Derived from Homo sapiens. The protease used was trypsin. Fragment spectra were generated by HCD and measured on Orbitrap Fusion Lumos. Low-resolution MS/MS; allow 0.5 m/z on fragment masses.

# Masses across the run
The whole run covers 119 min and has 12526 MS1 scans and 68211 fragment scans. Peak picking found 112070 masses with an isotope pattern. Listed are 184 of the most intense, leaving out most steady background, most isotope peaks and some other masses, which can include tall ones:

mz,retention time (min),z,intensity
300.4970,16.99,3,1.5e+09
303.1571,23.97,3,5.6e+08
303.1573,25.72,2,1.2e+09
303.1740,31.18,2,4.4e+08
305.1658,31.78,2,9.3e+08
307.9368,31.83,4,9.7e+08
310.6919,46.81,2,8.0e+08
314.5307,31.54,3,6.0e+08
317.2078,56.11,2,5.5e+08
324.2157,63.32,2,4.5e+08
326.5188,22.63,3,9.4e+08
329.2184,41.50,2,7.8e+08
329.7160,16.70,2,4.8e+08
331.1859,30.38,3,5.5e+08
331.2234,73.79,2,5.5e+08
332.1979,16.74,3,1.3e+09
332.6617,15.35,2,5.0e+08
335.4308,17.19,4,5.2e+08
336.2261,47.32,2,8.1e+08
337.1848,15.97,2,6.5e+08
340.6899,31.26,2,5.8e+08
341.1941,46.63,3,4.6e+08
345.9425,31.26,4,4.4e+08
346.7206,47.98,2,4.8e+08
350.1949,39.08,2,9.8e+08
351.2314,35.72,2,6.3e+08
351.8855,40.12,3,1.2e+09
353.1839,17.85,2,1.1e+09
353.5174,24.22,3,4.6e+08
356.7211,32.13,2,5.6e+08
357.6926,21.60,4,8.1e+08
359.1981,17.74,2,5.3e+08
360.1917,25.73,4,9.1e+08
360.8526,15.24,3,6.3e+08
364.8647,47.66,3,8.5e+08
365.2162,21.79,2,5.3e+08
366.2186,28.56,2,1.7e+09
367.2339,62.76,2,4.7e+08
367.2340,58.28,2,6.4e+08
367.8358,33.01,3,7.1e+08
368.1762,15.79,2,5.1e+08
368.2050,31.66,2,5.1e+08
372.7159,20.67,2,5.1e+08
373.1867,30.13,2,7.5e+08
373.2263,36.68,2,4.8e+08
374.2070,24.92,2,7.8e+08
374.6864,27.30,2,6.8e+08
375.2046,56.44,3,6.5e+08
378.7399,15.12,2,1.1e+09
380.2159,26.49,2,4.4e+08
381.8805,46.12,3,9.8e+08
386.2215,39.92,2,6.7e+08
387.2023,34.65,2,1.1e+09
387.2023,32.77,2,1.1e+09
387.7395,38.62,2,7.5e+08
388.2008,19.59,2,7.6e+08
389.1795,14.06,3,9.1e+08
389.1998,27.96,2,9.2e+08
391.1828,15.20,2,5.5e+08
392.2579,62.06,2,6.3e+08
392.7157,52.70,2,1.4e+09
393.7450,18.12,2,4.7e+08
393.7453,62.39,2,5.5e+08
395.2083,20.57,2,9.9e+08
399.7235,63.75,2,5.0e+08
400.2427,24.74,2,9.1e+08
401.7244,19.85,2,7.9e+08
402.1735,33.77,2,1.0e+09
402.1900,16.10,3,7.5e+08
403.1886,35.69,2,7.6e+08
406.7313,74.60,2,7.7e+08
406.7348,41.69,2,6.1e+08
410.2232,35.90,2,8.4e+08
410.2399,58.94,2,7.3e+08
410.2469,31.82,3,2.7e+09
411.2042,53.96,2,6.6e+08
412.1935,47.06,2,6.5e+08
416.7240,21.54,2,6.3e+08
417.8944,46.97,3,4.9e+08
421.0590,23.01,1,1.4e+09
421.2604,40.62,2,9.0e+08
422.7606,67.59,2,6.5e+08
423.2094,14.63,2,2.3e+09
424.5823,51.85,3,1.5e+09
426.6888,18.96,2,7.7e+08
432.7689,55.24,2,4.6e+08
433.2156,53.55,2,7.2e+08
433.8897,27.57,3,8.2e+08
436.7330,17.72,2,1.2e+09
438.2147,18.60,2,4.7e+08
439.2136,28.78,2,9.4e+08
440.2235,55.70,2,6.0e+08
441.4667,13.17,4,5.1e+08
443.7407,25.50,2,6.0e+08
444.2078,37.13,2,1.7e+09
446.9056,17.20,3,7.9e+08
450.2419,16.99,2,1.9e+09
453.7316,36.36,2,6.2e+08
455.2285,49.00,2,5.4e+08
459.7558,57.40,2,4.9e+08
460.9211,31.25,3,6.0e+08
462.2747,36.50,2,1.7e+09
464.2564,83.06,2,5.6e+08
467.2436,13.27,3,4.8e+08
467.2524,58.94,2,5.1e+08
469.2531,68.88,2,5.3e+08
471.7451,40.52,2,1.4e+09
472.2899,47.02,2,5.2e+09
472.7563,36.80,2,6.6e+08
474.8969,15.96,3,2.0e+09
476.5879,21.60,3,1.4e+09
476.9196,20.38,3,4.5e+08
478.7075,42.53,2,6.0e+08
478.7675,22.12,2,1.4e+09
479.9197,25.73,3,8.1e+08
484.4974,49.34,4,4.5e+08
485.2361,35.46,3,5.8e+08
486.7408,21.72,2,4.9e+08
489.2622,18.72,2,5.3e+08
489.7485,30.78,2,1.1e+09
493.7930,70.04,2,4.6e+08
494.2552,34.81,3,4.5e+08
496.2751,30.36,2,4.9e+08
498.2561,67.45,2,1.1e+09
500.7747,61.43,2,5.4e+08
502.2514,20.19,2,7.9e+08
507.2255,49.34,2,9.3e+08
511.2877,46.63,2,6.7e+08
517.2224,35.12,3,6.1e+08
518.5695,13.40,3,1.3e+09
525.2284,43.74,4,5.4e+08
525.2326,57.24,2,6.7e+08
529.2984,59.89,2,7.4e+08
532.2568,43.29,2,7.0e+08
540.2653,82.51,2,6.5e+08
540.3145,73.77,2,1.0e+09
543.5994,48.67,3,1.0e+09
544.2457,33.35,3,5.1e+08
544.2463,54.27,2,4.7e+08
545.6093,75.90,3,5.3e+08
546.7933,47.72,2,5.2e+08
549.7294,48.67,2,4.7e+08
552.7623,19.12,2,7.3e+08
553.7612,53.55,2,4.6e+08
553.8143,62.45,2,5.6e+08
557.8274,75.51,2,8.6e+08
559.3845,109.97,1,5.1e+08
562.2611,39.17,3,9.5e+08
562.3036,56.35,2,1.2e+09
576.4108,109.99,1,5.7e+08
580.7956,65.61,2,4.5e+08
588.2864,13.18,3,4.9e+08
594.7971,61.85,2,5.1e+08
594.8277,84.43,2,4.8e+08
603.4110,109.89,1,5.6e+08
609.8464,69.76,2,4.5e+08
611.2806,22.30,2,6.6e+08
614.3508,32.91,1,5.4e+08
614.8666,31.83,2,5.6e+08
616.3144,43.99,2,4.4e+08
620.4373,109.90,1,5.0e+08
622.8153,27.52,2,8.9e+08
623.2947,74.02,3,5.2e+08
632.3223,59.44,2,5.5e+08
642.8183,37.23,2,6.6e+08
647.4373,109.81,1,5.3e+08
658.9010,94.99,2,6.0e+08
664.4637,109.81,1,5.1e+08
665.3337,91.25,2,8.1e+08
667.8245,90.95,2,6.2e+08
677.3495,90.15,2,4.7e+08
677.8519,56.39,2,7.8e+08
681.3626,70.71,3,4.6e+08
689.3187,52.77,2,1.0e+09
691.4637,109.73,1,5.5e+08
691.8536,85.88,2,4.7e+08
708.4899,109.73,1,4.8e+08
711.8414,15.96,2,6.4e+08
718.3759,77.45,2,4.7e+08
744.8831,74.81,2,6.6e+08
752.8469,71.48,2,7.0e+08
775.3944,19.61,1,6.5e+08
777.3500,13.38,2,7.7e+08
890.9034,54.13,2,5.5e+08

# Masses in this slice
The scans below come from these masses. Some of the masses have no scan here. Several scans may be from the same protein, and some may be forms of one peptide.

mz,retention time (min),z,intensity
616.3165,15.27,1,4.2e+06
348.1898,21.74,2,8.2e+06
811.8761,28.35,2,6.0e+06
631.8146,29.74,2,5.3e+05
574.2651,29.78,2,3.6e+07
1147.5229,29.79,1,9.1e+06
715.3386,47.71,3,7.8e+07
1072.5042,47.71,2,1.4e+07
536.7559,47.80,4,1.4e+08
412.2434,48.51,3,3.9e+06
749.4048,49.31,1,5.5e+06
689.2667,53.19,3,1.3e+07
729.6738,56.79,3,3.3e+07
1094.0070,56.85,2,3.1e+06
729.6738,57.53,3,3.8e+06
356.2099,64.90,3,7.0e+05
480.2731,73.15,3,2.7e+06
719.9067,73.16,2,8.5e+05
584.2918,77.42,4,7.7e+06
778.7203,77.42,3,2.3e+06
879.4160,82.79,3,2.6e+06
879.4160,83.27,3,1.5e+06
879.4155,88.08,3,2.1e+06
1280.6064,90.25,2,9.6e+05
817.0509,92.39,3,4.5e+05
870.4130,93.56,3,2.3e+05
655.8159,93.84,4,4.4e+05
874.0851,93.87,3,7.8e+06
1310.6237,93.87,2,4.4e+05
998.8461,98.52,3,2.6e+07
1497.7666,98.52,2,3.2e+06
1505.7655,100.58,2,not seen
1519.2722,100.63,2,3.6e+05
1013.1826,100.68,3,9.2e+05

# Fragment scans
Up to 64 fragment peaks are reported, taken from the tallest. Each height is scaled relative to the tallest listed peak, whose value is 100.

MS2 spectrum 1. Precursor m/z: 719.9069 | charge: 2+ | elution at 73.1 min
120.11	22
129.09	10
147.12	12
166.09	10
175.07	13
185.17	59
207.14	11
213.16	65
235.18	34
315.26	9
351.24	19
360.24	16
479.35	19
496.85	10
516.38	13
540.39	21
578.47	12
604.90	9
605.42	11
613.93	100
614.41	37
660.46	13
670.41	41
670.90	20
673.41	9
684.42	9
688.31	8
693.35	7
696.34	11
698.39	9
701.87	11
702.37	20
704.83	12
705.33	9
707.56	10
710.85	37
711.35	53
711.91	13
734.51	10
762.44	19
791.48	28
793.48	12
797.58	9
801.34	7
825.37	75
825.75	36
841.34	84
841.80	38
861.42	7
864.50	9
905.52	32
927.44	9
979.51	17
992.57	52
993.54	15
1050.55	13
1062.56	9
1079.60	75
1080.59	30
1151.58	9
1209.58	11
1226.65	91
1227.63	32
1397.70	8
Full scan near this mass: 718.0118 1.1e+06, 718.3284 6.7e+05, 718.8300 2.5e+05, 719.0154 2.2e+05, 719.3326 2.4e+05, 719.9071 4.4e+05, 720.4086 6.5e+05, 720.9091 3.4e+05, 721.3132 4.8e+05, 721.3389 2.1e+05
Fragment annotation: 147.12 y1 | 351.24 y3 | 479.35 y4 | 578.47 y5 | 734.51 y7 | 791.48 y8 | 905.52 y9 | 992.57 y10 | 496.85 y10++ | 1079.60 y11 | 540.39 y11++ | 1226.65 y12 | 613.93 y12++ | 670.41 y13++ | 213.16 b2 | 360.24 b3 | 705.33 b7 | 762.44 b8 | 861.42 b9 | 129.09 y1-H2O | 660.46 y6-NH3 | 1062.56 y11-NH3 | 516.38 b5-H2O | 688.31 b7-NH3 | 185.17 a2 | 711.35 precursor-H2O++ | 120.11 imm F | 993.54 y10 isotope | 1080.59 y11 isotope | 1227.63 y12 isotope
Sequences that fit:
* VLFSSNGGVVKGFK: 99%
Protein: Polypyrimidine tract-binding protein 1 (PTBP1, P26599)

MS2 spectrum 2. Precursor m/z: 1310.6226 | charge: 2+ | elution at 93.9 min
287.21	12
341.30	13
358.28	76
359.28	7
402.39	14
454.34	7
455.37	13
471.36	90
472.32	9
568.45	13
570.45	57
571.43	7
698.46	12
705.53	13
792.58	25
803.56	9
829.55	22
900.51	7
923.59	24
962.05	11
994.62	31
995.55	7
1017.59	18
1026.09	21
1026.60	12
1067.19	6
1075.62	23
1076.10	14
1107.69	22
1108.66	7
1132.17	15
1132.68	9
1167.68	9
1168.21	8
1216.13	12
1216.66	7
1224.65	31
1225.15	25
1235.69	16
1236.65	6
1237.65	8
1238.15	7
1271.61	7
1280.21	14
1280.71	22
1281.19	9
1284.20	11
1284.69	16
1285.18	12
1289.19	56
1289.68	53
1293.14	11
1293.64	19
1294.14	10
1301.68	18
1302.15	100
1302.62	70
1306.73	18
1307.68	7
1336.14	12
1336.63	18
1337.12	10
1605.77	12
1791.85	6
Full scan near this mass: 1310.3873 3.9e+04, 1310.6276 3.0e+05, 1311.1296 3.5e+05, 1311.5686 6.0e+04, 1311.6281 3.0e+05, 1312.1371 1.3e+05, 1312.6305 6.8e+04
Fragment annotation: 341.30 y3 | 455.37 y4 | 568.45 y5 | 705.53 y6 | 792.58 y7 | 923.59 y8 | 994.62 y9 | 1107.69 y10 | 1235.69 y11 | 1306.73 y12 | 1605.77 y15 | 803.56 y15++ | 1791.85 y17 | 962.05 y18++ | 1026.09 y19++ | 1075.62 y20++ | 1167.68 y22++ | 1224.65 y23++ | 287.21 b2 | 358.28 b3 | 471.36 b4 | 570.45 b5 | 698.46 b6 | 829.55 b7 | 900.51 b8 | 1237.65 b23++ | 454.34 b4-NH3 | 1301.68 precursor-H2O++ | 359.28 b3 isotope | 472.32 b4 isotope | 571.43 b5 isotope | 995.55 y9 isotope | 1108.66 y10 isotope | 1236.65 y11 isotope | 1307.68 y12 isotope
Sequences that fit:
* [+43.0058]-ENALVQMADGNQAQLAMSHLNGHK: 90%
Protein: Polypyrimidine tract-binding protein 1 (PTBP1, P26599)

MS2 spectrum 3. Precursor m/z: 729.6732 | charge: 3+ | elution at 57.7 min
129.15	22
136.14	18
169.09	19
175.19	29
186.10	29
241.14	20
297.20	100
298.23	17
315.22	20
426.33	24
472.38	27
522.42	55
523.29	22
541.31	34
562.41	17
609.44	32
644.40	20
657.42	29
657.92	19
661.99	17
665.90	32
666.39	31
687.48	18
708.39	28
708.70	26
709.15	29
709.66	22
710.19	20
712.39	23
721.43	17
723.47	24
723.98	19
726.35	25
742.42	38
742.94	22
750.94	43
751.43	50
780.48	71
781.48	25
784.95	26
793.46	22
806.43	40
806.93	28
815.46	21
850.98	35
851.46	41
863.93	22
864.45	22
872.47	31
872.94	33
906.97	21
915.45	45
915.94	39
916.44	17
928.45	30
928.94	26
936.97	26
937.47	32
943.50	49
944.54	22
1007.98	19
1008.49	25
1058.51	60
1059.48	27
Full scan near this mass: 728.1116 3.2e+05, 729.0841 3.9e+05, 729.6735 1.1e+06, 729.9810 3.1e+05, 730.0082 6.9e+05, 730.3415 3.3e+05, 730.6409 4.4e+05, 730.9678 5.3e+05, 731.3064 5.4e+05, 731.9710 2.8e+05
Fragment annotation: 175.19 y1 | 522.42 y4 | 609.44 y5 | 723.47 y6 | 780.48 y7 | 943.50 y8 | 472.38 y8++ | 1058.51 y9 | 665.90 y11++ | 750.94 y13++ | 872.47 y15++ | 936.97 y16++ | 315.22 b3 | 169.09 b2-H2O | 297.20 b3-H2O | 726.35 b7-H2O | 136.14 imm Y | 523.29 y4 isotope | 781.48 y7 isotope | 944.54 y8 isotope | 1059.48 y9 isotope
Sequences that fit:
* EGQEDQGLTK[+43.0058]DYGNSPLHR: 85%
Protein: Polypyrimidine tract-binding protein 1 (PTBP1, P26599)

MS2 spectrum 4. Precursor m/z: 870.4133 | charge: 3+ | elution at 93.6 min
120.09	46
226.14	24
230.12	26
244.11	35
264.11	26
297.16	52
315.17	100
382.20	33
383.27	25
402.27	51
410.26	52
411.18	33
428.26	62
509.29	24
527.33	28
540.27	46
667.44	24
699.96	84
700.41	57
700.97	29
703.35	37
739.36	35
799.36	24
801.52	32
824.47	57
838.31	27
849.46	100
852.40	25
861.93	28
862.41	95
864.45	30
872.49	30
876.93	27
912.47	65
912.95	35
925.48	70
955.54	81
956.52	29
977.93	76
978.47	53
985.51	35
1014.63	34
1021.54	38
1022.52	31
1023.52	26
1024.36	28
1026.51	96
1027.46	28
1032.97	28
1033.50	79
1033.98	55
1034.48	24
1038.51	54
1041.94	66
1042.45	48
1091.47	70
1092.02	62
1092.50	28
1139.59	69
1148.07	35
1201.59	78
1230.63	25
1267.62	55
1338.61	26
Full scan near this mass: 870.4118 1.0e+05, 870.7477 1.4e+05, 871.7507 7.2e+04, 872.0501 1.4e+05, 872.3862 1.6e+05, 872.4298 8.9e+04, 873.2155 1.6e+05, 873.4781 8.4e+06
Fragment annotation: 824.47 y7 | 955.54 y8 | 1026.51 y9 | 1139.59 y10 | 1267.62 y11 | 1338.61 y12 | 876.93 y16++ | 912.47 y17++ | 977.93 y18++ | 1041.94 y19++ | 1091.47 y20++ | 1148.07 y21++ | 244.11 b2 | 315.17 b3 | 428.26 b4 | 527.33 b5 | 1032.97 y19-H2O++ | 226.14 b2-H2O | 297.16 b3-H2O | 410.26 b4-H2O | 509.29 b5-H2O | 864.45 precursor-H2O+++ | 956.52 y8 isotope | 1027.46 y9 isotope
Sequences that fit:
* ENALVQMADGNQAQLAMSH[+15.9949]LNGH[+15.9949]K: 25%
* ENALVQMADGNQAQLAM[+15.9949]SHLNGH[+15.9949]K: 25%
* ENALVQMADGNQAQLAM[+15.9949]SH[+15.9949]LNGHK: 20%
Protein: Polypyrimidine tract-binding protein 1 (PTBP1, P26599), if the peptide is right

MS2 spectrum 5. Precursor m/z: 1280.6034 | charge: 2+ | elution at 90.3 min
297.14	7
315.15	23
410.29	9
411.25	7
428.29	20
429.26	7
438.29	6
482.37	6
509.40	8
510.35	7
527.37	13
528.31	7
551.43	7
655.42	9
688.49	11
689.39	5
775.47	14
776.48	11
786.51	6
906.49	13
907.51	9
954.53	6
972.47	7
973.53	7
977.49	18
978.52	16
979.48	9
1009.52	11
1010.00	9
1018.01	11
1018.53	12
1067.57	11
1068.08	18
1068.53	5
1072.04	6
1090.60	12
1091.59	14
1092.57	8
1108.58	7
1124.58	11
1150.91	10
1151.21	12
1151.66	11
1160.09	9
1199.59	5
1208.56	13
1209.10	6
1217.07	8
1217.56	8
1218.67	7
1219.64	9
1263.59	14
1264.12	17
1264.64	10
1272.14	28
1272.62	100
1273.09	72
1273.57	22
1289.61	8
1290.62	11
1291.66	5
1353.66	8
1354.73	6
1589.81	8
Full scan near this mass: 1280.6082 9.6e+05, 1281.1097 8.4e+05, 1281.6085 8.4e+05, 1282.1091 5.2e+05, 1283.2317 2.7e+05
Fragment annotation: 438.29 y4 | 551.43 y5 | 688.49 y6 | 775.47 y7 | 906.49 y8 | 977.49 y9 | 1090.60 y10 | 1218.67 y11 | 1289.61 y12 | 315.15 b3 | 428.29 b4 | 527.37 b5 | 655.42 b6 | 786.51 b7 | 972.47 b9 | 297.14 b3-H2O | 410.29 b4-H2O | 509.40 b5-H2O | 954.53 b9-H2O | 429.26 b4 isotope | 689.39 y6 isotope | 907.51 y8 isotope
Sequences that fit:
* ENALVQMADGNQAQLAMSHLN[-17.0265]GHK: 70%
Protein: Polypyrimidine tract-binding protein 1 (PTBP1, P26599), if the peptide is right

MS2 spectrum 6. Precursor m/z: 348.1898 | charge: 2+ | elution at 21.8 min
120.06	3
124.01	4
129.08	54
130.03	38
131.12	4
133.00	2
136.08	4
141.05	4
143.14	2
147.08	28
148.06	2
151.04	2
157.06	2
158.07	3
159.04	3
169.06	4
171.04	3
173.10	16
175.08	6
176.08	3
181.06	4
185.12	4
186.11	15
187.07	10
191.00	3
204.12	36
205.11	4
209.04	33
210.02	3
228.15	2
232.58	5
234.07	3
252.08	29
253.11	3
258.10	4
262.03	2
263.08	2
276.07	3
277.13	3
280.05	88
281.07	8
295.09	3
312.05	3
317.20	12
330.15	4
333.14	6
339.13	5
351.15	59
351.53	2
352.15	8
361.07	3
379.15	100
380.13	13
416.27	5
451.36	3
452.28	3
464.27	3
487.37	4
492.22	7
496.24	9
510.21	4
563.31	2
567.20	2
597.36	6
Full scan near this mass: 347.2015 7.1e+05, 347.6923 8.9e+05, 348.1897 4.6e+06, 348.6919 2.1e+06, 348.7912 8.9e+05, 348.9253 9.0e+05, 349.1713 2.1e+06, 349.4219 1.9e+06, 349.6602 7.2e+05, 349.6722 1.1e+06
Fragment annotation: 147.08 y1 | 317.20 y3 | 379.15 b4 | 492.22 b5 | 129.08 y1-H2O | 186.11 y2-H2O | 204.12 y2 or a3 | 120.06 imm F | 380.13 b4 isotope
Sequences that fit:
* GSSFLGK: 95%
Protein: Sentrin-specific protease 5 (SENP5, Q96HI0)

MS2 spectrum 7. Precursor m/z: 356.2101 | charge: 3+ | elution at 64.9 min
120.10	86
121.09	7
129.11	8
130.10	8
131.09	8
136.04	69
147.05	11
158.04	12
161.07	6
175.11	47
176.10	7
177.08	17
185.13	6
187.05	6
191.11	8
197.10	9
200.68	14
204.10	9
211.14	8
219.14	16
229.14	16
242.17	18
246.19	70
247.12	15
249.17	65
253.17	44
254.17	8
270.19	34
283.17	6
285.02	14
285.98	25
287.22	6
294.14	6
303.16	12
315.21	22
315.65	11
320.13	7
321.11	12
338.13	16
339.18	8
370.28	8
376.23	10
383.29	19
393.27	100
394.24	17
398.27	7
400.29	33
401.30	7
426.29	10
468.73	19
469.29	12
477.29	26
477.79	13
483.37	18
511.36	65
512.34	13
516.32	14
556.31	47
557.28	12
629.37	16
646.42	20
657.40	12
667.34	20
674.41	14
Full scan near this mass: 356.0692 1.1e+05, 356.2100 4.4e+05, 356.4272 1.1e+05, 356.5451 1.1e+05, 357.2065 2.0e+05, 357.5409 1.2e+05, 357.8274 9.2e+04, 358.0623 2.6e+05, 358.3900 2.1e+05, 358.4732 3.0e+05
Fragment annotation: 175.11 y1 | 246.19 y2 | 393.27 y3 | 197.10 y3++ | 556.31 y4 | 477.29 y7++ | 270.19 b2 | 383.29 b3 | 511.36 b4 | 674.41 b5 | 229.14 y2-NH3 | 376.23 y3-NH3 | 253.17 b2-NH3 | 242.17 a2 | 120.10 imm F | 136.04 imm Y | 394.24 y3 isotope | 512.34 b4 isotope | 557.28 y4 isotope
Sequences that fit:
* IRLQYFAR: 99%
Protein: Apoptosis inhibitor 5 (API5, Q9BZZ5)

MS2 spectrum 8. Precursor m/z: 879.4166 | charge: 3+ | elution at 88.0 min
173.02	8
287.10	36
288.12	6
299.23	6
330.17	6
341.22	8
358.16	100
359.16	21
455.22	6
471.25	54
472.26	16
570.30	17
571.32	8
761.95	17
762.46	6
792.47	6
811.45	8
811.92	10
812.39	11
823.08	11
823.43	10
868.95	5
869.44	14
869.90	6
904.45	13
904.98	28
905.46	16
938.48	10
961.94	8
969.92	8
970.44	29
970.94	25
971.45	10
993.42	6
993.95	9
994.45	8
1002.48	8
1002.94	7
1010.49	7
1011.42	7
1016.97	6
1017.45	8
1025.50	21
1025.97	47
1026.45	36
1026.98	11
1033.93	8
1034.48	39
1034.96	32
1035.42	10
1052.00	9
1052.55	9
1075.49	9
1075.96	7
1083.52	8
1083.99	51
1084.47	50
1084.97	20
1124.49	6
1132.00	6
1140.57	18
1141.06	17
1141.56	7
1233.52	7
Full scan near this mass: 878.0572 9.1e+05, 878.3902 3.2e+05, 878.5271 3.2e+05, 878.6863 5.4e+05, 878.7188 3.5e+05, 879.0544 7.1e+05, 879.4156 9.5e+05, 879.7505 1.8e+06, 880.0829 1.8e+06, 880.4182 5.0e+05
Against scan 2, this peptide measures about 16.00 Da heavier. Shared peaks include scan 2's b2, b3, b4, b5, y3, y4 and y7. Shifted by that mass, divided by the ion's charge: that scan's y9 to 1010.49, y18++ to 970.44, y19++ to 1033.93, y20++ to 1083.99.
Fragment annotation: 341.22 y3 | 455.22 y4 | 792.47 y7 | 1010.49 y9 | 868.95 y16++ | 904.45 y17++ | 970.44 y18++ | 1033.93 y19++ | 1083.99 y20++ | 173.02 b1 | 287.10 b2 | 358.16 b3 | 471.25 b4 | 570.30 b5 | 1034.96 b19++ | 993.42 y9-NH3 | 1233.52 y11-H2O | 812.39 b7-NH3 | 1025.97 b19-H2O++ | 330.17 a3 | 359.16 b3 isotope | 472.26 b4 isotope | 571.32 b5 isotope
Sequences that fit:
* [+43.0058]-ENALVQMADGNQAQLAM[+15.9949]SHLNGHK: 90%
Protein: Polypyrimidine tract-binding protein 1 (PTBP1, P26599)

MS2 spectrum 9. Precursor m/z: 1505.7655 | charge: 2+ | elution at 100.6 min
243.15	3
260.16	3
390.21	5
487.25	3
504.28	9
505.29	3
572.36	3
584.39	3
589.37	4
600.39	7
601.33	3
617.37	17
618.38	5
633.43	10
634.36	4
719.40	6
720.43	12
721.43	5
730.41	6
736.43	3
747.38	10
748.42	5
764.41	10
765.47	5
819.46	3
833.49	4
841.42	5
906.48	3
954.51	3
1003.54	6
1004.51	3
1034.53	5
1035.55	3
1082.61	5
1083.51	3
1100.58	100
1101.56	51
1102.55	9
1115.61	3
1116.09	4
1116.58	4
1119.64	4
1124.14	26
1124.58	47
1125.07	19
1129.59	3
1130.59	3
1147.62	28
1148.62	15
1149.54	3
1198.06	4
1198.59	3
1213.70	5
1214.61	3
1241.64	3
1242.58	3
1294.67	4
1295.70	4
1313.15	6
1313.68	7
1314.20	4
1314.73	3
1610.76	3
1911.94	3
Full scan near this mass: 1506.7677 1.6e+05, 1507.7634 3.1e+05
Fragment annotation: 260.16 y2 | 633.43 y5 | 720.43 y6 | 819.46 y7 | 906.48 y8 | 1003.54 y9 | 1100.58 y10 | 1213.70 y11 | 1124.14 y21++ | 390.21 b3 | 617.37 b5 | 764.41 b6 | 1116.58 b10 | 243.15 y2-NH3 | 1082.61 y10-H2O | 600.39 b5-NH3 | 747.38 b6-NH3 | 1313.68 b12-NH3 | 589.37 a5 | 736.43 a6 | 833.49 a7 | 504.28 b4 or y4 | 601.33 b5-NH3 isotope | 618.38 b5 isotope | 634.36 y5 isotope | 721.43 y6 isotope | 748.42 b6-NH3 isotope | 765.47 b6 isotope | 1004.51 y9 isotope | 1101.56 y10 isotope | 1214.61 y11 isotope
Sequences that fit:
* NFQNIFPPSATLH[+15.9949]LSNIPPSVSEEDLK: 70%
Protein: Polypyrimidine tract-binding protein 1 (PTBP1, P26599), if the peptide is right

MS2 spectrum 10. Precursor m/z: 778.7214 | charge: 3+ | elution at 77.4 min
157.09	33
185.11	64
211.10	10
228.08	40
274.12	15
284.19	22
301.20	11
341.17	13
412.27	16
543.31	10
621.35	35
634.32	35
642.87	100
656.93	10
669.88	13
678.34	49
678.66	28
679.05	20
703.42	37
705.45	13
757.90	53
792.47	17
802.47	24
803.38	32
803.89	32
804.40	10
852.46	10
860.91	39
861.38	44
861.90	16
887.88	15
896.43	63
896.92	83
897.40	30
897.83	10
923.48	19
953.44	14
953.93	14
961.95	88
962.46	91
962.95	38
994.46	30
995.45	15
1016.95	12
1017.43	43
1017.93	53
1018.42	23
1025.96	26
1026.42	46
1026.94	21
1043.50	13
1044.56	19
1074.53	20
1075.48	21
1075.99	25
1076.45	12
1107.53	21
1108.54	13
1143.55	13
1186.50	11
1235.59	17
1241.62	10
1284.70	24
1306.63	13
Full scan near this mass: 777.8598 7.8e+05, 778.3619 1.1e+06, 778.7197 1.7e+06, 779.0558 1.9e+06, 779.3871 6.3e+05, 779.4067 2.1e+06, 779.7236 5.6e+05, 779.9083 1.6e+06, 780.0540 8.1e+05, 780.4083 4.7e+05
Compared with scan 2, this peptide measures about 286.09 Da lighter. Shared peaks include that scan's y8, y9, y10, y11, y12, y15++, y18++ and y20++. Moved by the same mass: scan 2's b4 to 185.11 (b2 here), b6 to 412.27 (b4 here), b7 to 543.31 (b5 here).
Fragment annotation: 341.17 y3 | 228.08 y4++ | 705.45 y6 | 792.47 y7 | 923.48 y8 | 994.46 y9 | 1107.53 y10 | 1235.59 y11 | 1306.63 y12 | 803.38 y15++ | 861.38 y16++ | 896.92 y17++ | 961.95 y18++ | 1075.99 y20++ | 185.11 b2 | 412.27 b4 | 543.31 b5 | 157.09 a2 | 284.19 y2 or b3 | 1016.95 b20-H2O++ or y19-H2O++ | 1025.96 y19++ or b20++ | 995.45 y9 isotope | 1108.54 y10 isotope
Sequences that fit:
* ALVQMADGNQAQLAMSHLNGHK: 99%
Protein: Polypyrimidine tract-binding protein 1 (PTBP1, P26599)

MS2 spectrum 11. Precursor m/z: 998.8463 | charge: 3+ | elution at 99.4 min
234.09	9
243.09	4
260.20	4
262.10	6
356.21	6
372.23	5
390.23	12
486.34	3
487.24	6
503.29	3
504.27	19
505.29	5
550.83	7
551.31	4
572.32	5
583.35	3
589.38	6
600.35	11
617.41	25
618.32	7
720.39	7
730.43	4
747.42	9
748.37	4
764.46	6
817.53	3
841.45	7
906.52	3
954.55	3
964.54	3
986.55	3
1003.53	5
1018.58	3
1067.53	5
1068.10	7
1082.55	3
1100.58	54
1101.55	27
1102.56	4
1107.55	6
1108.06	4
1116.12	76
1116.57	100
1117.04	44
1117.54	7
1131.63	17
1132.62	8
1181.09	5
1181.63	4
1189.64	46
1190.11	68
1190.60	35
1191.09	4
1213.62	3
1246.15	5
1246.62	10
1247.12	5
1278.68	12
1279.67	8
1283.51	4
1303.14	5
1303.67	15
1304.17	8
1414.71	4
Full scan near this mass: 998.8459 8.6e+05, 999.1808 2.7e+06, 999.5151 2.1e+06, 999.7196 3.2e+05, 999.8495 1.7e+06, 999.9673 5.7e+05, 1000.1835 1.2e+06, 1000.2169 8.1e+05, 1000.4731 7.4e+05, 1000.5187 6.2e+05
Fragment annotation: 260.20 y2 | 720.39 y6 | 906.52 y8 | 1003.53 y9 | 1100.58 y10 | 550.83 y10++ | 1213.62 y11 | 1414.71 y13 | 1067.53 y20++ | 1116.12 y21++ | 1190.11 y22++ | 1303.67 y24++ | 262.10 b2 | 390.23 b3 | 617.41 b5 | 1116.57 b10 | 1181.63 b22++ | 986.55 y9-NH3 | 1082.55 y10-H2O | 372.23 b3-H2O | 600.35 b5-NH3 | 747.42 b6-NH3 | 234.09 a2 | 589.38 a5 | 504.27 y4 or b4 | 1246.62 y23++ or b23++ | 618.32 b5 isotope | 748.37 b6-NH3 isotope | 1101.55 y10 isotope
Sequences that fit:
* NFQNIFPPSATLHLSNIPPSVSEEDLK: 99%
Protein: Polypyrimidine tract-binding protein 1 (PTBP1, P26599)

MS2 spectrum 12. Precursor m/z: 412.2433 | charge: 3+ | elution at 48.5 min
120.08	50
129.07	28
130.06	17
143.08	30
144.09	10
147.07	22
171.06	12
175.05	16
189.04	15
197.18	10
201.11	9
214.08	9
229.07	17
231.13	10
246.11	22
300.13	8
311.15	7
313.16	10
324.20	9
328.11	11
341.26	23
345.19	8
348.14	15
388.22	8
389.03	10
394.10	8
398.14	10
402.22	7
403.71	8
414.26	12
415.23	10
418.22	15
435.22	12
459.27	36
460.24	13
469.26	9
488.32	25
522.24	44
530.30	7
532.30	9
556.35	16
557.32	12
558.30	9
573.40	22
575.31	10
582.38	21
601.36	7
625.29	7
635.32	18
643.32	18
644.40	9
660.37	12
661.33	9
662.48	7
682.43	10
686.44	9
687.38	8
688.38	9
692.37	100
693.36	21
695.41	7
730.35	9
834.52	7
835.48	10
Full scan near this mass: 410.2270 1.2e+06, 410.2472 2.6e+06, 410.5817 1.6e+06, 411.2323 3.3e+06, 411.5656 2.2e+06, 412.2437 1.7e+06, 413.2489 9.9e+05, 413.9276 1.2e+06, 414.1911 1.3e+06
Fragment annotation: 147.07 y1 | 246.11 y2 | 345.19 y3 | 402.22 y4 | 459.27 y5 | 573.40 y6 | 660.37 y7 | 341.26 b3 | 488.32 b4 | 575.31 b5 | 129.07 y1-H2O | 324.20 b3-NH3 | 120.08 imm F | 460.24 y5 isotope
Sequences that fit:
* KVLFSSNGGVVK: 99%
Protein: Polypyrimidine tract-binding protein 1 (PTBP1, P26599)

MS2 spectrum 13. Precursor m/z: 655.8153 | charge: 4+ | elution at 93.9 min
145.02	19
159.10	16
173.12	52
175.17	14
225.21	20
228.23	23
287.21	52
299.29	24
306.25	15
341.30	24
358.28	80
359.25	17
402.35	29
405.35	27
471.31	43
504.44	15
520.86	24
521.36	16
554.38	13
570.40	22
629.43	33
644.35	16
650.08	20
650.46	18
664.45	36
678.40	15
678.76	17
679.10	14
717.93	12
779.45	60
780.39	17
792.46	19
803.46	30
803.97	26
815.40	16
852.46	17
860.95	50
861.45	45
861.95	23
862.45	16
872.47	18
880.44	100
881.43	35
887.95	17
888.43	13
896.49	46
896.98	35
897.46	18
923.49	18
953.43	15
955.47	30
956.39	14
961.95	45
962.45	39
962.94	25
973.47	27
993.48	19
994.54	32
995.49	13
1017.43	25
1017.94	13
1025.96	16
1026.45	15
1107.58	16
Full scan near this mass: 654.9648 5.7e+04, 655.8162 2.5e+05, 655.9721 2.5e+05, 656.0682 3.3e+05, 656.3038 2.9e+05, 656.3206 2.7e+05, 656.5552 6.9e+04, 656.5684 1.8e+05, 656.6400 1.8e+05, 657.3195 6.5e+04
The same neutral mass as scan 2, at another charge and at about the same time. Shared peaks include scan 2's y3, y7, y8, y9, y10, y15++, y18++ and y19++.
Fragment annotation: 341.30 y3 | 228.23 y4++ | 792.46 y7 | 923.49 y8 | 994.54 y9 | 1107.58 y10 | 554.38 y10++ | 717.93 y13++ | 803.46 y15++ | 860.95 y16++ | 896.49 y17++ | 961.95 y18++ | 1025.96 y19++ | 173.12 b1 | 287.21 b2 | 358.28 b3 | 471.31 b4 | 570.40 b5 | 872.47 a8 | 359.25 b3 isotope | 995.49 y9 isotope
Sequences that fit:
* [+43.0058]-ENALVQMADGNQAQLAMSHLNGHK: 90%
Protein: Polypyrimidine tract-binding protein 1 (PTBP1, P26599)

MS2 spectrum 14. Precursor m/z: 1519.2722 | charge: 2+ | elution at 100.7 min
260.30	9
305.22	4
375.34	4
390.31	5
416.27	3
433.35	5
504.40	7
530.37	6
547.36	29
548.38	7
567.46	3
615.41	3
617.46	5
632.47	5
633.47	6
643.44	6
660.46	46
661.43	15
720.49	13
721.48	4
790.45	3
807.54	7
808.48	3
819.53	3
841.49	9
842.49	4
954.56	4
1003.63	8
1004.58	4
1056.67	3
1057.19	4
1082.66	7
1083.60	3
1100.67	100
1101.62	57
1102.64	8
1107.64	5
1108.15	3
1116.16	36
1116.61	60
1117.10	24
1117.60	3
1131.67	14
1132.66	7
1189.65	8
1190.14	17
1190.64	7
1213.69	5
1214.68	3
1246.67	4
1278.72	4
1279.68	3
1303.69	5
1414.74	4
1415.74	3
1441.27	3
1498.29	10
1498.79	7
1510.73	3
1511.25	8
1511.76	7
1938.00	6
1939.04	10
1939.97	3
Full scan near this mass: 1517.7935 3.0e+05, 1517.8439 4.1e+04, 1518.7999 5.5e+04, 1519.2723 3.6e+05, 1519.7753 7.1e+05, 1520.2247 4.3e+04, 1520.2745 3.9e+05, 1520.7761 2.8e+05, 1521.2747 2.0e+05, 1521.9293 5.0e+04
Relative to scan 11, this peptide measures about 43.01 Da heavier. Shared peaks include that scan's y2, y6, y9, y10, y11, y13, y21++ and y22++. Moved by the same mass: that scan's b2 to 305.22, b3 to 433.35, b5 to 660.46.
Fragment annotation: 260.30 y2 | 375.34 y3 | 504.40 y4 | 633.47 y5 | 720.49 y6 | 819.53 y7 | 1003.63 y9 | 1100.67 y10 | 1213.69 y11 | 1414.74 y13 | 1116.16 y21++ | 1189.65 y22++ | 305.22 b2 | 433.35 b3 | 547.36 b4 | 660.46 b5 | 807.54 b6 | 1938.00 b17 | 615.41 y5-H2O | 1082.66 y10-H2O | 416.27 b3-NH3 | 530.37 b4-NH3 | 643.44 b5-NH3 | 790.45 b6-NH3 | 632.47 a5 | 1131.67 a10 | 548.38 b4 isotope | 661.43 b5 isotope | 721.48 y6 isotope | 808.48 b6 isotope | 1004.58 y9 isotope | 1101.62 y10 isotope | 1214.68 y11 isotope | 1415.74 y13 isotope
Sequences that fit:
* [+43.0058]-NFQNIFPPSATLHLSNIPPSVSEEDLK: 90%
Protein: Polypyrimidine tract-binding protein 1 (PTBP1, P26599)

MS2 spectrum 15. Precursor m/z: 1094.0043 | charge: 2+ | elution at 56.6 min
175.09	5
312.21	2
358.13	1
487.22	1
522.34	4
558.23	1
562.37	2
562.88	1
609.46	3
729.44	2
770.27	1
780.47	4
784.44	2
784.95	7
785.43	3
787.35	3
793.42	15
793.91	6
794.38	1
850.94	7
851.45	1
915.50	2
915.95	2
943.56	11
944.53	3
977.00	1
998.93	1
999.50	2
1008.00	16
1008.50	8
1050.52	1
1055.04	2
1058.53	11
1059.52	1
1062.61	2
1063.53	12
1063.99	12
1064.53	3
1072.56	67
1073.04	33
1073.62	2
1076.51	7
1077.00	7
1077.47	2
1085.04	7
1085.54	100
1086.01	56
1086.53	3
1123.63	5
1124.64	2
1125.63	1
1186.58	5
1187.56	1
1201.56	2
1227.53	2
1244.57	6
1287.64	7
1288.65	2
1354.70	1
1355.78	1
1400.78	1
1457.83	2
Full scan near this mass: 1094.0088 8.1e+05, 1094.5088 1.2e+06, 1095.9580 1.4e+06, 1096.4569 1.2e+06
The same neutral mass as scan 3, at another charge. A modification may sit on another residue here, which would move the fragments between the two sites. Shared peaks include scan 3's y1, y4, y5, y7, y8 and y9.
Fragment annotation: 175.09 y1 | 312.21 y2 | 522.34 y4 | 609.46 y5 | 780.47 y7 | 943.56 y8 | 1058.53 y9 | 1186.58 y10 | 1287.64 y11 | 1457.83 y13 | 793.42 y14++ | 850.94 y15++ | 915.50 y16++ | 1008.00 y18++ | 358.13 b3 | 487.22 b4 | 787.35 b7 | 1244.57 b11 | 784.44 y14-H2O++ | 770.27 b7-NH3 | 1227.53 b11-NH3 | 1085.04 precursor-H2O++ | 944.53 y8 isotope | 1059.52 y9 isotope | 1187.56 y10 isotope | 1288.65 y11 isotope
Sequences that fit:
* [+43.0058]-EGQEDQGLTKDYGNSPLHR: 85%
Protein: Polypyrimidine tract-binding protein 1 (PTBP1, P26599)

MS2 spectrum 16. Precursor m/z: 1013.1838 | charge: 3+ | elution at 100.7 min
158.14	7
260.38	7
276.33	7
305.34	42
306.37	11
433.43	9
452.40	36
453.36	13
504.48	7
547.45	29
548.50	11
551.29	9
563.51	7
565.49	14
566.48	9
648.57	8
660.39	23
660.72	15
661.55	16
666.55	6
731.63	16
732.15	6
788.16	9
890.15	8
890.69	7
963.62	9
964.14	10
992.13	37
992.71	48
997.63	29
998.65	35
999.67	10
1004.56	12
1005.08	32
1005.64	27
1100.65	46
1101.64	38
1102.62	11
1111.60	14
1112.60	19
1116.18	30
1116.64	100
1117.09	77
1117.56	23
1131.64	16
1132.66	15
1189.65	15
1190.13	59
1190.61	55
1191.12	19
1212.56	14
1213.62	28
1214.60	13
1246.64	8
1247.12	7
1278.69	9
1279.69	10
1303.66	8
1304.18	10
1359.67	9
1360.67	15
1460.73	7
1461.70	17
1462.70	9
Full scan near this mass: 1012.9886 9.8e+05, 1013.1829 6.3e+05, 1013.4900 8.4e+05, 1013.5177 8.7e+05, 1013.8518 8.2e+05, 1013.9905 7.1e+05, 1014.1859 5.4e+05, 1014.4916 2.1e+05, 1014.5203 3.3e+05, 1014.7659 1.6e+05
Fragment annotation: 260.38 y2 | 504.48 y4 | 1100.65 y10 | 1213.62 y11 | 1116.18 y21++ | 1189.65 y22++ | 1246.64 y23++ | 1303.66 y24++ | 158.14 b1 | 305.34 b2 | 433.43 b3 | 547.45 b4 | 660.39 b5 | 1131.64 a10 | 548.50 b4 isotope | 1101.64 y10 isotope | 1214.60 y11 isotope
Sequences that fit:
* [+43.0058]-NFQNIFPPSATLHLSNIPPSVSEEDLK: 40%
Protein: Polypyrimidine tract-binding protein 1 (PTBP1, P26599), if the peptide is right

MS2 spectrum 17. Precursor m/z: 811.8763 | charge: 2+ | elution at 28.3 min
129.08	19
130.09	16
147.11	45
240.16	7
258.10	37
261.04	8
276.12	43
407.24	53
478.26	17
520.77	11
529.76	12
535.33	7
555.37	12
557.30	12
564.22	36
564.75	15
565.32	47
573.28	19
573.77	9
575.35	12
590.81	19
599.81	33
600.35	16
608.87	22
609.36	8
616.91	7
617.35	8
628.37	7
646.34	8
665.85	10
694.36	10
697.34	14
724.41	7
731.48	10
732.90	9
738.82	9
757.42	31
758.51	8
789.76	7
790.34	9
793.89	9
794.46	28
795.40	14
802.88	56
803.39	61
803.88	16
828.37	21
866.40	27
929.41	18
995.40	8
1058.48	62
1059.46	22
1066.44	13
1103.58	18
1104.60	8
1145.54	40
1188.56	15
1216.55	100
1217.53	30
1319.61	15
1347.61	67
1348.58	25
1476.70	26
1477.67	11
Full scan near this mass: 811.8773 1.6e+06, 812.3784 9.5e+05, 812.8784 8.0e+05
Fragment annotation: nothing assigned
Sequences that fit: unidentified

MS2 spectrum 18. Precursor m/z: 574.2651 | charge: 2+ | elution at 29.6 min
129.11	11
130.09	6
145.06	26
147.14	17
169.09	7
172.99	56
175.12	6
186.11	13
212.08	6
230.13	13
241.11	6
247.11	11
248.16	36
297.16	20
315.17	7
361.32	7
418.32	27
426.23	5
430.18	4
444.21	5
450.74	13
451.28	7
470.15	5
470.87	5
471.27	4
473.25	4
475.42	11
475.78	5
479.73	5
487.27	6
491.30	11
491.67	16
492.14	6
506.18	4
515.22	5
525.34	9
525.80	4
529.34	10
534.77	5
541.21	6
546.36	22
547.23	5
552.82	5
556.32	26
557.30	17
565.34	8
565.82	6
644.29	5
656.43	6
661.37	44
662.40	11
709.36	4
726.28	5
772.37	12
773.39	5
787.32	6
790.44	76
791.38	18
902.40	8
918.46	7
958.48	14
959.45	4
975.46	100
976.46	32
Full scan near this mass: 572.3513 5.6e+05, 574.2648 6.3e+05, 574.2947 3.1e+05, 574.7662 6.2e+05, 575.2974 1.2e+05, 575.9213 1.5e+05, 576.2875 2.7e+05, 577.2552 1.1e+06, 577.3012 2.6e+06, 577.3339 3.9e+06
Compared with scan 15, the neutral mass is about 1039.48 Da lighter. Shared peaks include scan 15's b4 and b7. Moved by the same mass: that scan's y10 to 147.14 (y1 here), y11 to 248.16 (y2 here), y13 to 418.32 (y4 here).
Fragment annotation: 147.14 y1 | 248.16 y2 | 361.32 y3 | 418.32 y4 | 546.36 y5 | 661.37 y6 | 790.44 y7 | 918.46 y8 | 975.46 y9 | 172.99 b1 | 230.13 b2 | 487.27 b4 | 787.32 b7 | 129.11 y1-H2O | 529.34 y5-NH3 | 644.29 y6-NH3 | 772.37 y7-H2O | 958.48 y9-NH3 | 212.08 b2-H2O | 470.15 b4-NH3 | 145.06 a1 | 565.34 precursor-H2O++ | 547.23 y5 isotope | 662.40 y6 isotope | 791.38 y7 isotope | 959.45 y9-NH3 isotope | 976.46 y9 isotope
Sequences that fit:
* [+43.0058]-EGQEDQGLTK: 90%
Protein: Polypyrimidine tract-binding protein 1 (PTBP1, P26599) (or a close relative)

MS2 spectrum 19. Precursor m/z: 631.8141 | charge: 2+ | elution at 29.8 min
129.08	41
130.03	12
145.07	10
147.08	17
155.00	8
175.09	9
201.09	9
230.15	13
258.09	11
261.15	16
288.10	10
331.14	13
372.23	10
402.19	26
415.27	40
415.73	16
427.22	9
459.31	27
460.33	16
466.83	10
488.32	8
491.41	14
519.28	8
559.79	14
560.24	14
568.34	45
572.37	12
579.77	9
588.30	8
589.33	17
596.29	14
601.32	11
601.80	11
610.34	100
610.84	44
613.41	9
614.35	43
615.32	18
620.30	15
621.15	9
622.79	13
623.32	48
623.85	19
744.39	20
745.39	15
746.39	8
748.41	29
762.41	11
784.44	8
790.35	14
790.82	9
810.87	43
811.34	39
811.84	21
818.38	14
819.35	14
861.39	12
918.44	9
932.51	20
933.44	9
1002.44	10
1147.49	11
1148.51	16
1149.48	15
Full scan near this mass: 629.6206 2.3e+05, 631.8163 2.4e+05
Fragment annotation: 147.08 y1 | 261.15 y2 | 519.28 y4 | 620.30 y5 | 748.41 y6 | 861.39 y7 | 932.51 y8 | 466.83 y8++ | 559.79 y10++ | 145.07 b1 | 331.14 b3 | 402.19 b4 | 744.39 b7 | 1002.44 b9 | 129.08 y1-H2O | 372.23 y3-H2O | 622.79 precursor-H2O++ | 933.44 y8 isotope
Sequences that fit:
* [+43.0058]-TGEALKTEENK: 85%
Protein: Apoptosis inhibitor 5 (API5, Q9BZZ5)

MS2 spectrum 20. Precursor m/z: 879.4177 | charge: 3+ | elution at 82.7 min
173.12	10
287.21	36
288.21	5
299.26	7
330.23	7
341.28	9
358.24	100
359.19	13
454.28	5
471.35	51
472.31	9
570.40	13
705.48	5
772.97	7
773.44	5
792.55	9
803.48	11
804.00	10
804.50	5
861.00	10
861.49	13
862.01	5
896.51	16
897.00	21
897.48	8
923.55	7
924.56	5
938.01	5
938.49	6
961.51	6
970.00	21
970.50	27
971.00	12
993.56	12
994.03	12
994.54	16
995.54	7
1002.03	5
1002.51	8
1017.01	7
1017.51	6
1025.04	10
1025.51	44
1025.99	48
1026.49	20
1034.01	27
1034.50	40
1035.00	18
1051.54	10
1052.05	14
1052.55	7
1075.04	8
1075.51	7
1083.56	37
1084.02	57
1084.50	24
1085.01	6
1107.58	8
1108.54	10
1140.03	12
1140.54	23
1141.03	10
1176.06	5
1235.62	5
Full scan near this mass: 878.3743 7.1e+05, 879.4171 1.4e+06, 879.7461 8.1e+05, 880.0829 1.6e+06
Same precursor as scan 8, but 5 min earlier. A modification may sit on another residue here, which would move the fragments between the two sites. The peaks in common include scan 8's b3, b4, b5, y3, y7, y18++, y19++ and y20++.
Fragment annotation: 341.28 y3 | 705.48 y6 | 792.55 y7 | 923.55 y8 | 994.54 y9 | 1107.58 y10 | 1235.62 y11 | 803.48 y15++ | 861.00 y16++ | 896.51 y17++ | 970.00 y18++ | 1034.01 y19++ | 1083.56 y20++ | 173.12 b1 | 287.21 b2 | 358.24 b3 | 471.35 b4 | 570.40 b5 | 1025.04 y19-H2O++ | 454.28 b4-NH3 | 330.23 a3 | 359.19 b3 isotope | 472.31 b4 isotope | 924.56 y8 isotope | 995.54 y9 isotope
Sequences that fit:
* [+43.0058]-ENALVQM[+15.9949]ADGNQAQLAMSHLNGHK: 90%
Protein: Polypyrimidine tract-binding protein 1 (PTBP1, P26599)

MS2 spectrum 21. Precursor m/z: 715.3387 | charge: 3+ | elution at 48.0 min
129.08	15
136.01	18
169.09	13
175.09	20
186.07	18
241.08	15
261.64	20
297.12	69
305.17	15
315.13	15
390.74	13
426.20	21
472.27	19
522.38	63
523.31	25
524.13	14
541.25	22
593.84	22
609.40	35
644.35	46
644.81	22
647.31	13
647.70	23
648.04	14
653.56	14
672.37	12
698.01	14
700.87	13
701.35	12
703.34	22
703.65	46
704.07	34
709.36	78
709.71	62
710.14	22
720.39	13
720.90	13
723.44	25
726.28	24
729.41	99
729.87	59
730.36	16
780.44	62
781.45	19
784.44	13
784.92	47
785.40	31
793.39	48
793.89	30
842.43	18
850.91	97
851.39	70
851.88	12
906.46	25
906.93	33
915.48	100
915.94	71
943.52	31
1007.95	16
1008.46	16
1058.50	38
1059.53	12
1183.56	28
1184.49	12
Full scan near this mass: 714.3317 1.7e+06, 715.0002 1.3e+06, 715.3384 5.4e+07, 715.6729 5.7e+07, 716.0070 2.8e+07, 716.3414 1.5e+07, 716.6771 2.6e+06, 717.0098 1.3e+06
Compared with scan 15, this peptide measures about 43.00 Da lighter. The peaks in common include scan 15's y5, y7, y8, y9, y14++, y15++, y16++ and y18++. Moved by the same mass: scan 15's b3 to 315.13.
Fragment annotation: 175.09 y1 | 522.38 y4 | 609.40 y5 | 305.17 y5++ | 723.44 y6 | 780.44 y7 | 943.52 y8 | 472.27 y8++ | 1058.50 y9 | 593.84 y10++ | 644.35 y11++ | 700.87 y12++ | 729.41 y13++ | 793.39 y14++ | 850.91 y15++ | 915.48 y16++ | 653.56 y17+++ | 1007.95 y18++ | 672.37 y18+++ | 315.13 b3 | 720.39 y13-H2O++ | 784.44 y14-H2O++ | 906.46 y16-H2O++ | 169.09 b2-H2O | 297.12 b3-H2O | 426.20 b4-H2O | 541.25 b5-H2O | 726.28 b7-H2O | 1183.56 b11-H2O | 709.36 precursor-H2O+++ | 136.01 imm Y | 523.31 y4 isotope | 781.45 y7 isotope | 1059.53 y9 isotope | 1184.49 b11-H2O isotope
Sequences that fit:
* EGQEDQGLTKDYGNSPLHR: 99%
Protein: Polypyrimidine tract-binding protein 1 (PTBP1, P26599)

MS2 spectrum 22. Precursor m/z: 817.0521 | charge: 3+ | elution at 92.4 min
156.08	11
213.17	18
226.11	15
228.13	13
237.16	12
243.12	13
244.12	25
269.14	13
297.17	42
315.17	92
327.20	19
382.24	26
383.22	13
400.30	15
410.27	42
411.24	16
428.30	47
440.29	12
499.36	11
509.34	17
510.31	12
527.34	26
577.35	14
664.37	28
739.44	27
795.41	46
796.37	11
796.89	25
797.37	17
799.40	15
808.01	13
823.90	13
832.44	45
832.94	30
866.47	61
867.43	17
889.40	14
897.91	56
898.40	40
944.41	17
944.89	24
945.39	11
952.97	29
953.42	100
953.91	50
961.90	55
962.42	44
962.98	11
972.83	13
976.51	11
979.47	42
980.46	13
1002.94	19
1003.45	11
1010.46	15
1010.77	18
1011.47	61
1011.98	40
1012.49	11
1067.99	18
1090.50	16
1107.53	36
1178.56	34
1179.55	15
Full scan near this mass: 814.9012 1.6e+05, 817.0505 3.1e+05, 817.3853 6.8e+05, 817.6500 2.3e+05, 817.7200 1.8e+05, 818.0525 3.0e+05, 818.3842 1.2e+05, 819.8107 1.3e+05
Fragment annotation: 156.08 y1 | 213.17 y2 | 327.20 y3 | 440.29 y4 | 577.35 y5 | 664.37 y6 | 795.41 y7 | 866.47 y8 | 979.47 y9 | 1107.53 y10 | 1178.56 y11 | 739.44 y14++ | 796.89 y15++ | 832.44 y16++ | 897.91 y17++ | 961.90 y18++ | 1011.47 y19++ | 1067.99 y20++ | 244.12 b2 | 315.17 b3 | 428.30 b4 | 527.34 b5 | 952.97 y18-H2O++ | 226.11 b2-H2O | 297.17 b3-H2O | 410.27 b4-H2O | 509.34 b5-H2O | 400.30 a4 | 499.36 a5 | 796.37 y7 isotope | 867.43 y8 isotope | 980.46 y9 isotope | 1179.55 y11 isotope
Sequences that fit:
* ENALVQMADGNQAQLAMSHLNGH: 99%
Protein: Polypyrimidine tract-binding protein 1 (PTBP1, P26599)

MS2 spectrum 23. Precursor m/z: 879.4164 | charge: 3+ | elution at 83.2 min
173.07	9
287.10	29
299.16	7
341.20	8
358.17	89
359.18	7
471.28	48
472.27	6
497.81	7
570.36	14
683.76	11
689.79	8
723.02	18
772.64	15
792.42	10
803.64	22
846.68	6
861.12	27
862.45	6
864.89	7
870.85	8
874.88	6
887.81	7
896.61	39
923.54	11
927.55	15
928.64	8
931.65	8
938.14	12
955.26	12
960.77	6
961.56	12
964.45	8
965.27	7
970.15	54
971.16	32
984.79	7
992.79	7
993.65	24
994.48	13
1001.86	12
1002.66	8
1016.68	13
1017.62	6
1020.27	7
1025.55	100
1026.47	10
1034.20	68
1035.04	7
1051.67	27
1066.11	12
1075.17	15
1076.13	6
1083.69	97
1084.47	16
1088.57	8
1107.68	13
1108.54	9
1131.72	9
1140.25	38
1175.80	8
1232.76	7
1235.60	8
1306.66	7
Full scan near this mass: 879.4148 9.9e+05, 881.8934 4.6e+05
Same precursor as scan 8, but 5 min earlier. A modification may sit on another residue here, which would move the fragments between the two sites. Recurring here: that scan's b3, b4, b5, y3, y7, y18++, y19++ and y20++.
Fragment annotation: 341.20 y3 | 792.42 y7 | 923.54 y8 | 994.48 y9 | 497.81 y9++ | 1107.68 y10 | 1235.60 y11 | 1306.66 y12 | 803.64 y15++ | 861.12 y16++ | 896.61 y17++ | 970.15 y18++ | 1034.20 y19++ | 689.79 y19+++ | 1083.69 y20++ | 723.02 y20+++ | 1140.25 y21++ | 1175.80 y22++ | 1232.76 y23++ | 173.07 b1 | 287.10 b2 | 358.17 b3 | 471.28 b4 | 570.36 b5 | 1088.57 b10 | 359.18 b3 isotope | 472.27 b4 isotope | 1108.54 y10 isotope
Sequences that fit:
* [+43.0058]-ENALVQM[+15.9949]ADGNQAQLAMSHLNGHK: 90%
Protein: Polypyrimidine tract-binding protein 1 (PTBP1, P26599)

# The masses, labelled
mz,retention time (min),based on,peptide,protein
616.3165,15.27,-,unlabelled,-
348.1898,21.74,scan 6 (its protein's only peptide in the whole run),GSSFLGK,SENP5 (rests on one peptide)
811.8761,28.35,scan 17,unlabelled,-
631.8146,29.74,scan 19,[+43.0058]-TGEALKTEENK,API5
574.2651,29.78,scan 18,[+43.0058]-EGQEDQGLTK,PTBP1 (or a close relative)
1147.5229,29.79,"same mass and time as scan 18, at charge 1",[+43.0058]-EGQEDQGLTK,PTBP1 (or a close relative)
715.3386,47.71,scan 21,EGQEDQGLTKDYGNSPLHR,PTBP1
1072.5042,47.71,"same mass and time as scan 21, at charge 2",EGQEDQGLTKDYGNSPLHR,PTBP1
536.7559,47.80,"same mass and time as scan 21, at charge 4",EGQEDQGLTKDYGNSPLHR,PTBP1
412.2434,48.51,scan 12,KVLFSSNGGVVK,PTBP1
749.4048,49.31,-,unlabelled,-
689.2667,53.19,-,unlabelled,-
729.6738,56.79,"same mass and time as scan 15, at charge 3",[+43.0058]-EGQEDQGLTKDYGNSPLHR,PTBP1
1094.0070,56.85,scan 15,[+43.0058]-EGQEDQGLTKDYGNSPLHR,PTBP1
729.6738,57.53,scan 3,EGQEDQGLTK[+43.0058]DYGNSPLHR,PTBP1
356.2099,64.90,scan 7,IRLQYFAR,API5
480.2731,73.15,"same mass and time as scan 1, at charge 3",VLFSSNGGVVKGFK,PTBP1
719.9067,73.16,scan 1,VLFSSNGGVVKGFK,PTBP1
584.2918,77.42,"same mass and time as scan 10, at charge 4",ALVQMADGNQAQLAMSHLNGHK,PTBP1
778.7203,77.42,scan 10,ALVQMADGNQAQLAMSHLNGHK,PTBP1
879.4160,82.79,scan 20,[+43.0058]-ENALVQM[+15.9949]ADGNQAQLAMSHLNGHK,PTBP1
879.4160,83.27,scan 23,[+43.0058]-ENALVQM[+15.9949]ADGNQAQLAMSHLNGHK,PTBP1
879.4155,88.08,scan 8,[+43.0058]-ENALVQMADGNQAQLAM[+15.9949]SHLNGHK,PTBP1
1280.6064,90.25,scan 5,ENALVQMADGNQAQLAMSHLN[-17.0265]GHK (uncertain),"PTBP1, if the peptide is right"
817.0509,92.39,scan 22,ENALVQMADGNQAQLAMSHLNGH,PTBP1
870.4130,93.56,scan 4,ENALVQMADGNQAQLAMSH[+15.9949]LNGH[+15.9949]K (only a guess),"PTBP1, if the peptide is right"
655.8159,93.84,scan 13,[+43.0058]-ENALVQMADGNQAQLAMSHLNGHK,PTBP1
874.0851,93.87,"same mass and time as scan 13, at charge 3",[+43.0058]-ENALVQMADGNQAQLAMSHLNGHK,PTBP1
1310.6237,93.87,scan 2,[+43.0058]-ENALVQMADGNQAQLAMSHLNGHK,PTBP1
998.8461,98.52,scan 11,NFQNIFPPSATLHLSNIPPSVSEEDLK,PTBP1
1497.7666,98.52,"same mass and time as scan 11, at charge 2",NFQNIFPPSATLHLSNIPPSVSEEDLK,PTBP1
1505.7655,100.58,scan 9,NFQNIFPPSATLH[+15.9949]LSNIPPSVSEEDLK (uncertain),"PTBP1, if the peptide is right"
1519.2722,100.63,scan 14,[+43.0058]-NFQNIFPPSATLHLSNIPPSVSEEDLK,PTBP1
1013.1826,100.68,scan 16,[+43.0058]-NFQNIFPPSATLHLSNIPPSVSEEDLK (only a guess),"PTBP1, if the peptide is right"

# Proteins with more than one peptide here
- Scans 1, 2, 3, 8, 10, 11, 12, 13, 14, 15, 18, 20, 21, 22 and 23: 8 peptides of Polypyrimidine tract-binding protein 1 (PTBP1, P26599). These scans cover residues 401-424, 445-463 and 471-511 of its 557 residues. 1 of the peptides could also come from a close relative. Scans 4, 5, 9 and 16 may belong here too.
- Scans 7 and 19: 2 peptides of Apoptosis inhibitor 5 (API5, Q9BZZ5). These scans cover residues 375-382 and 399-409 of its 524 residues.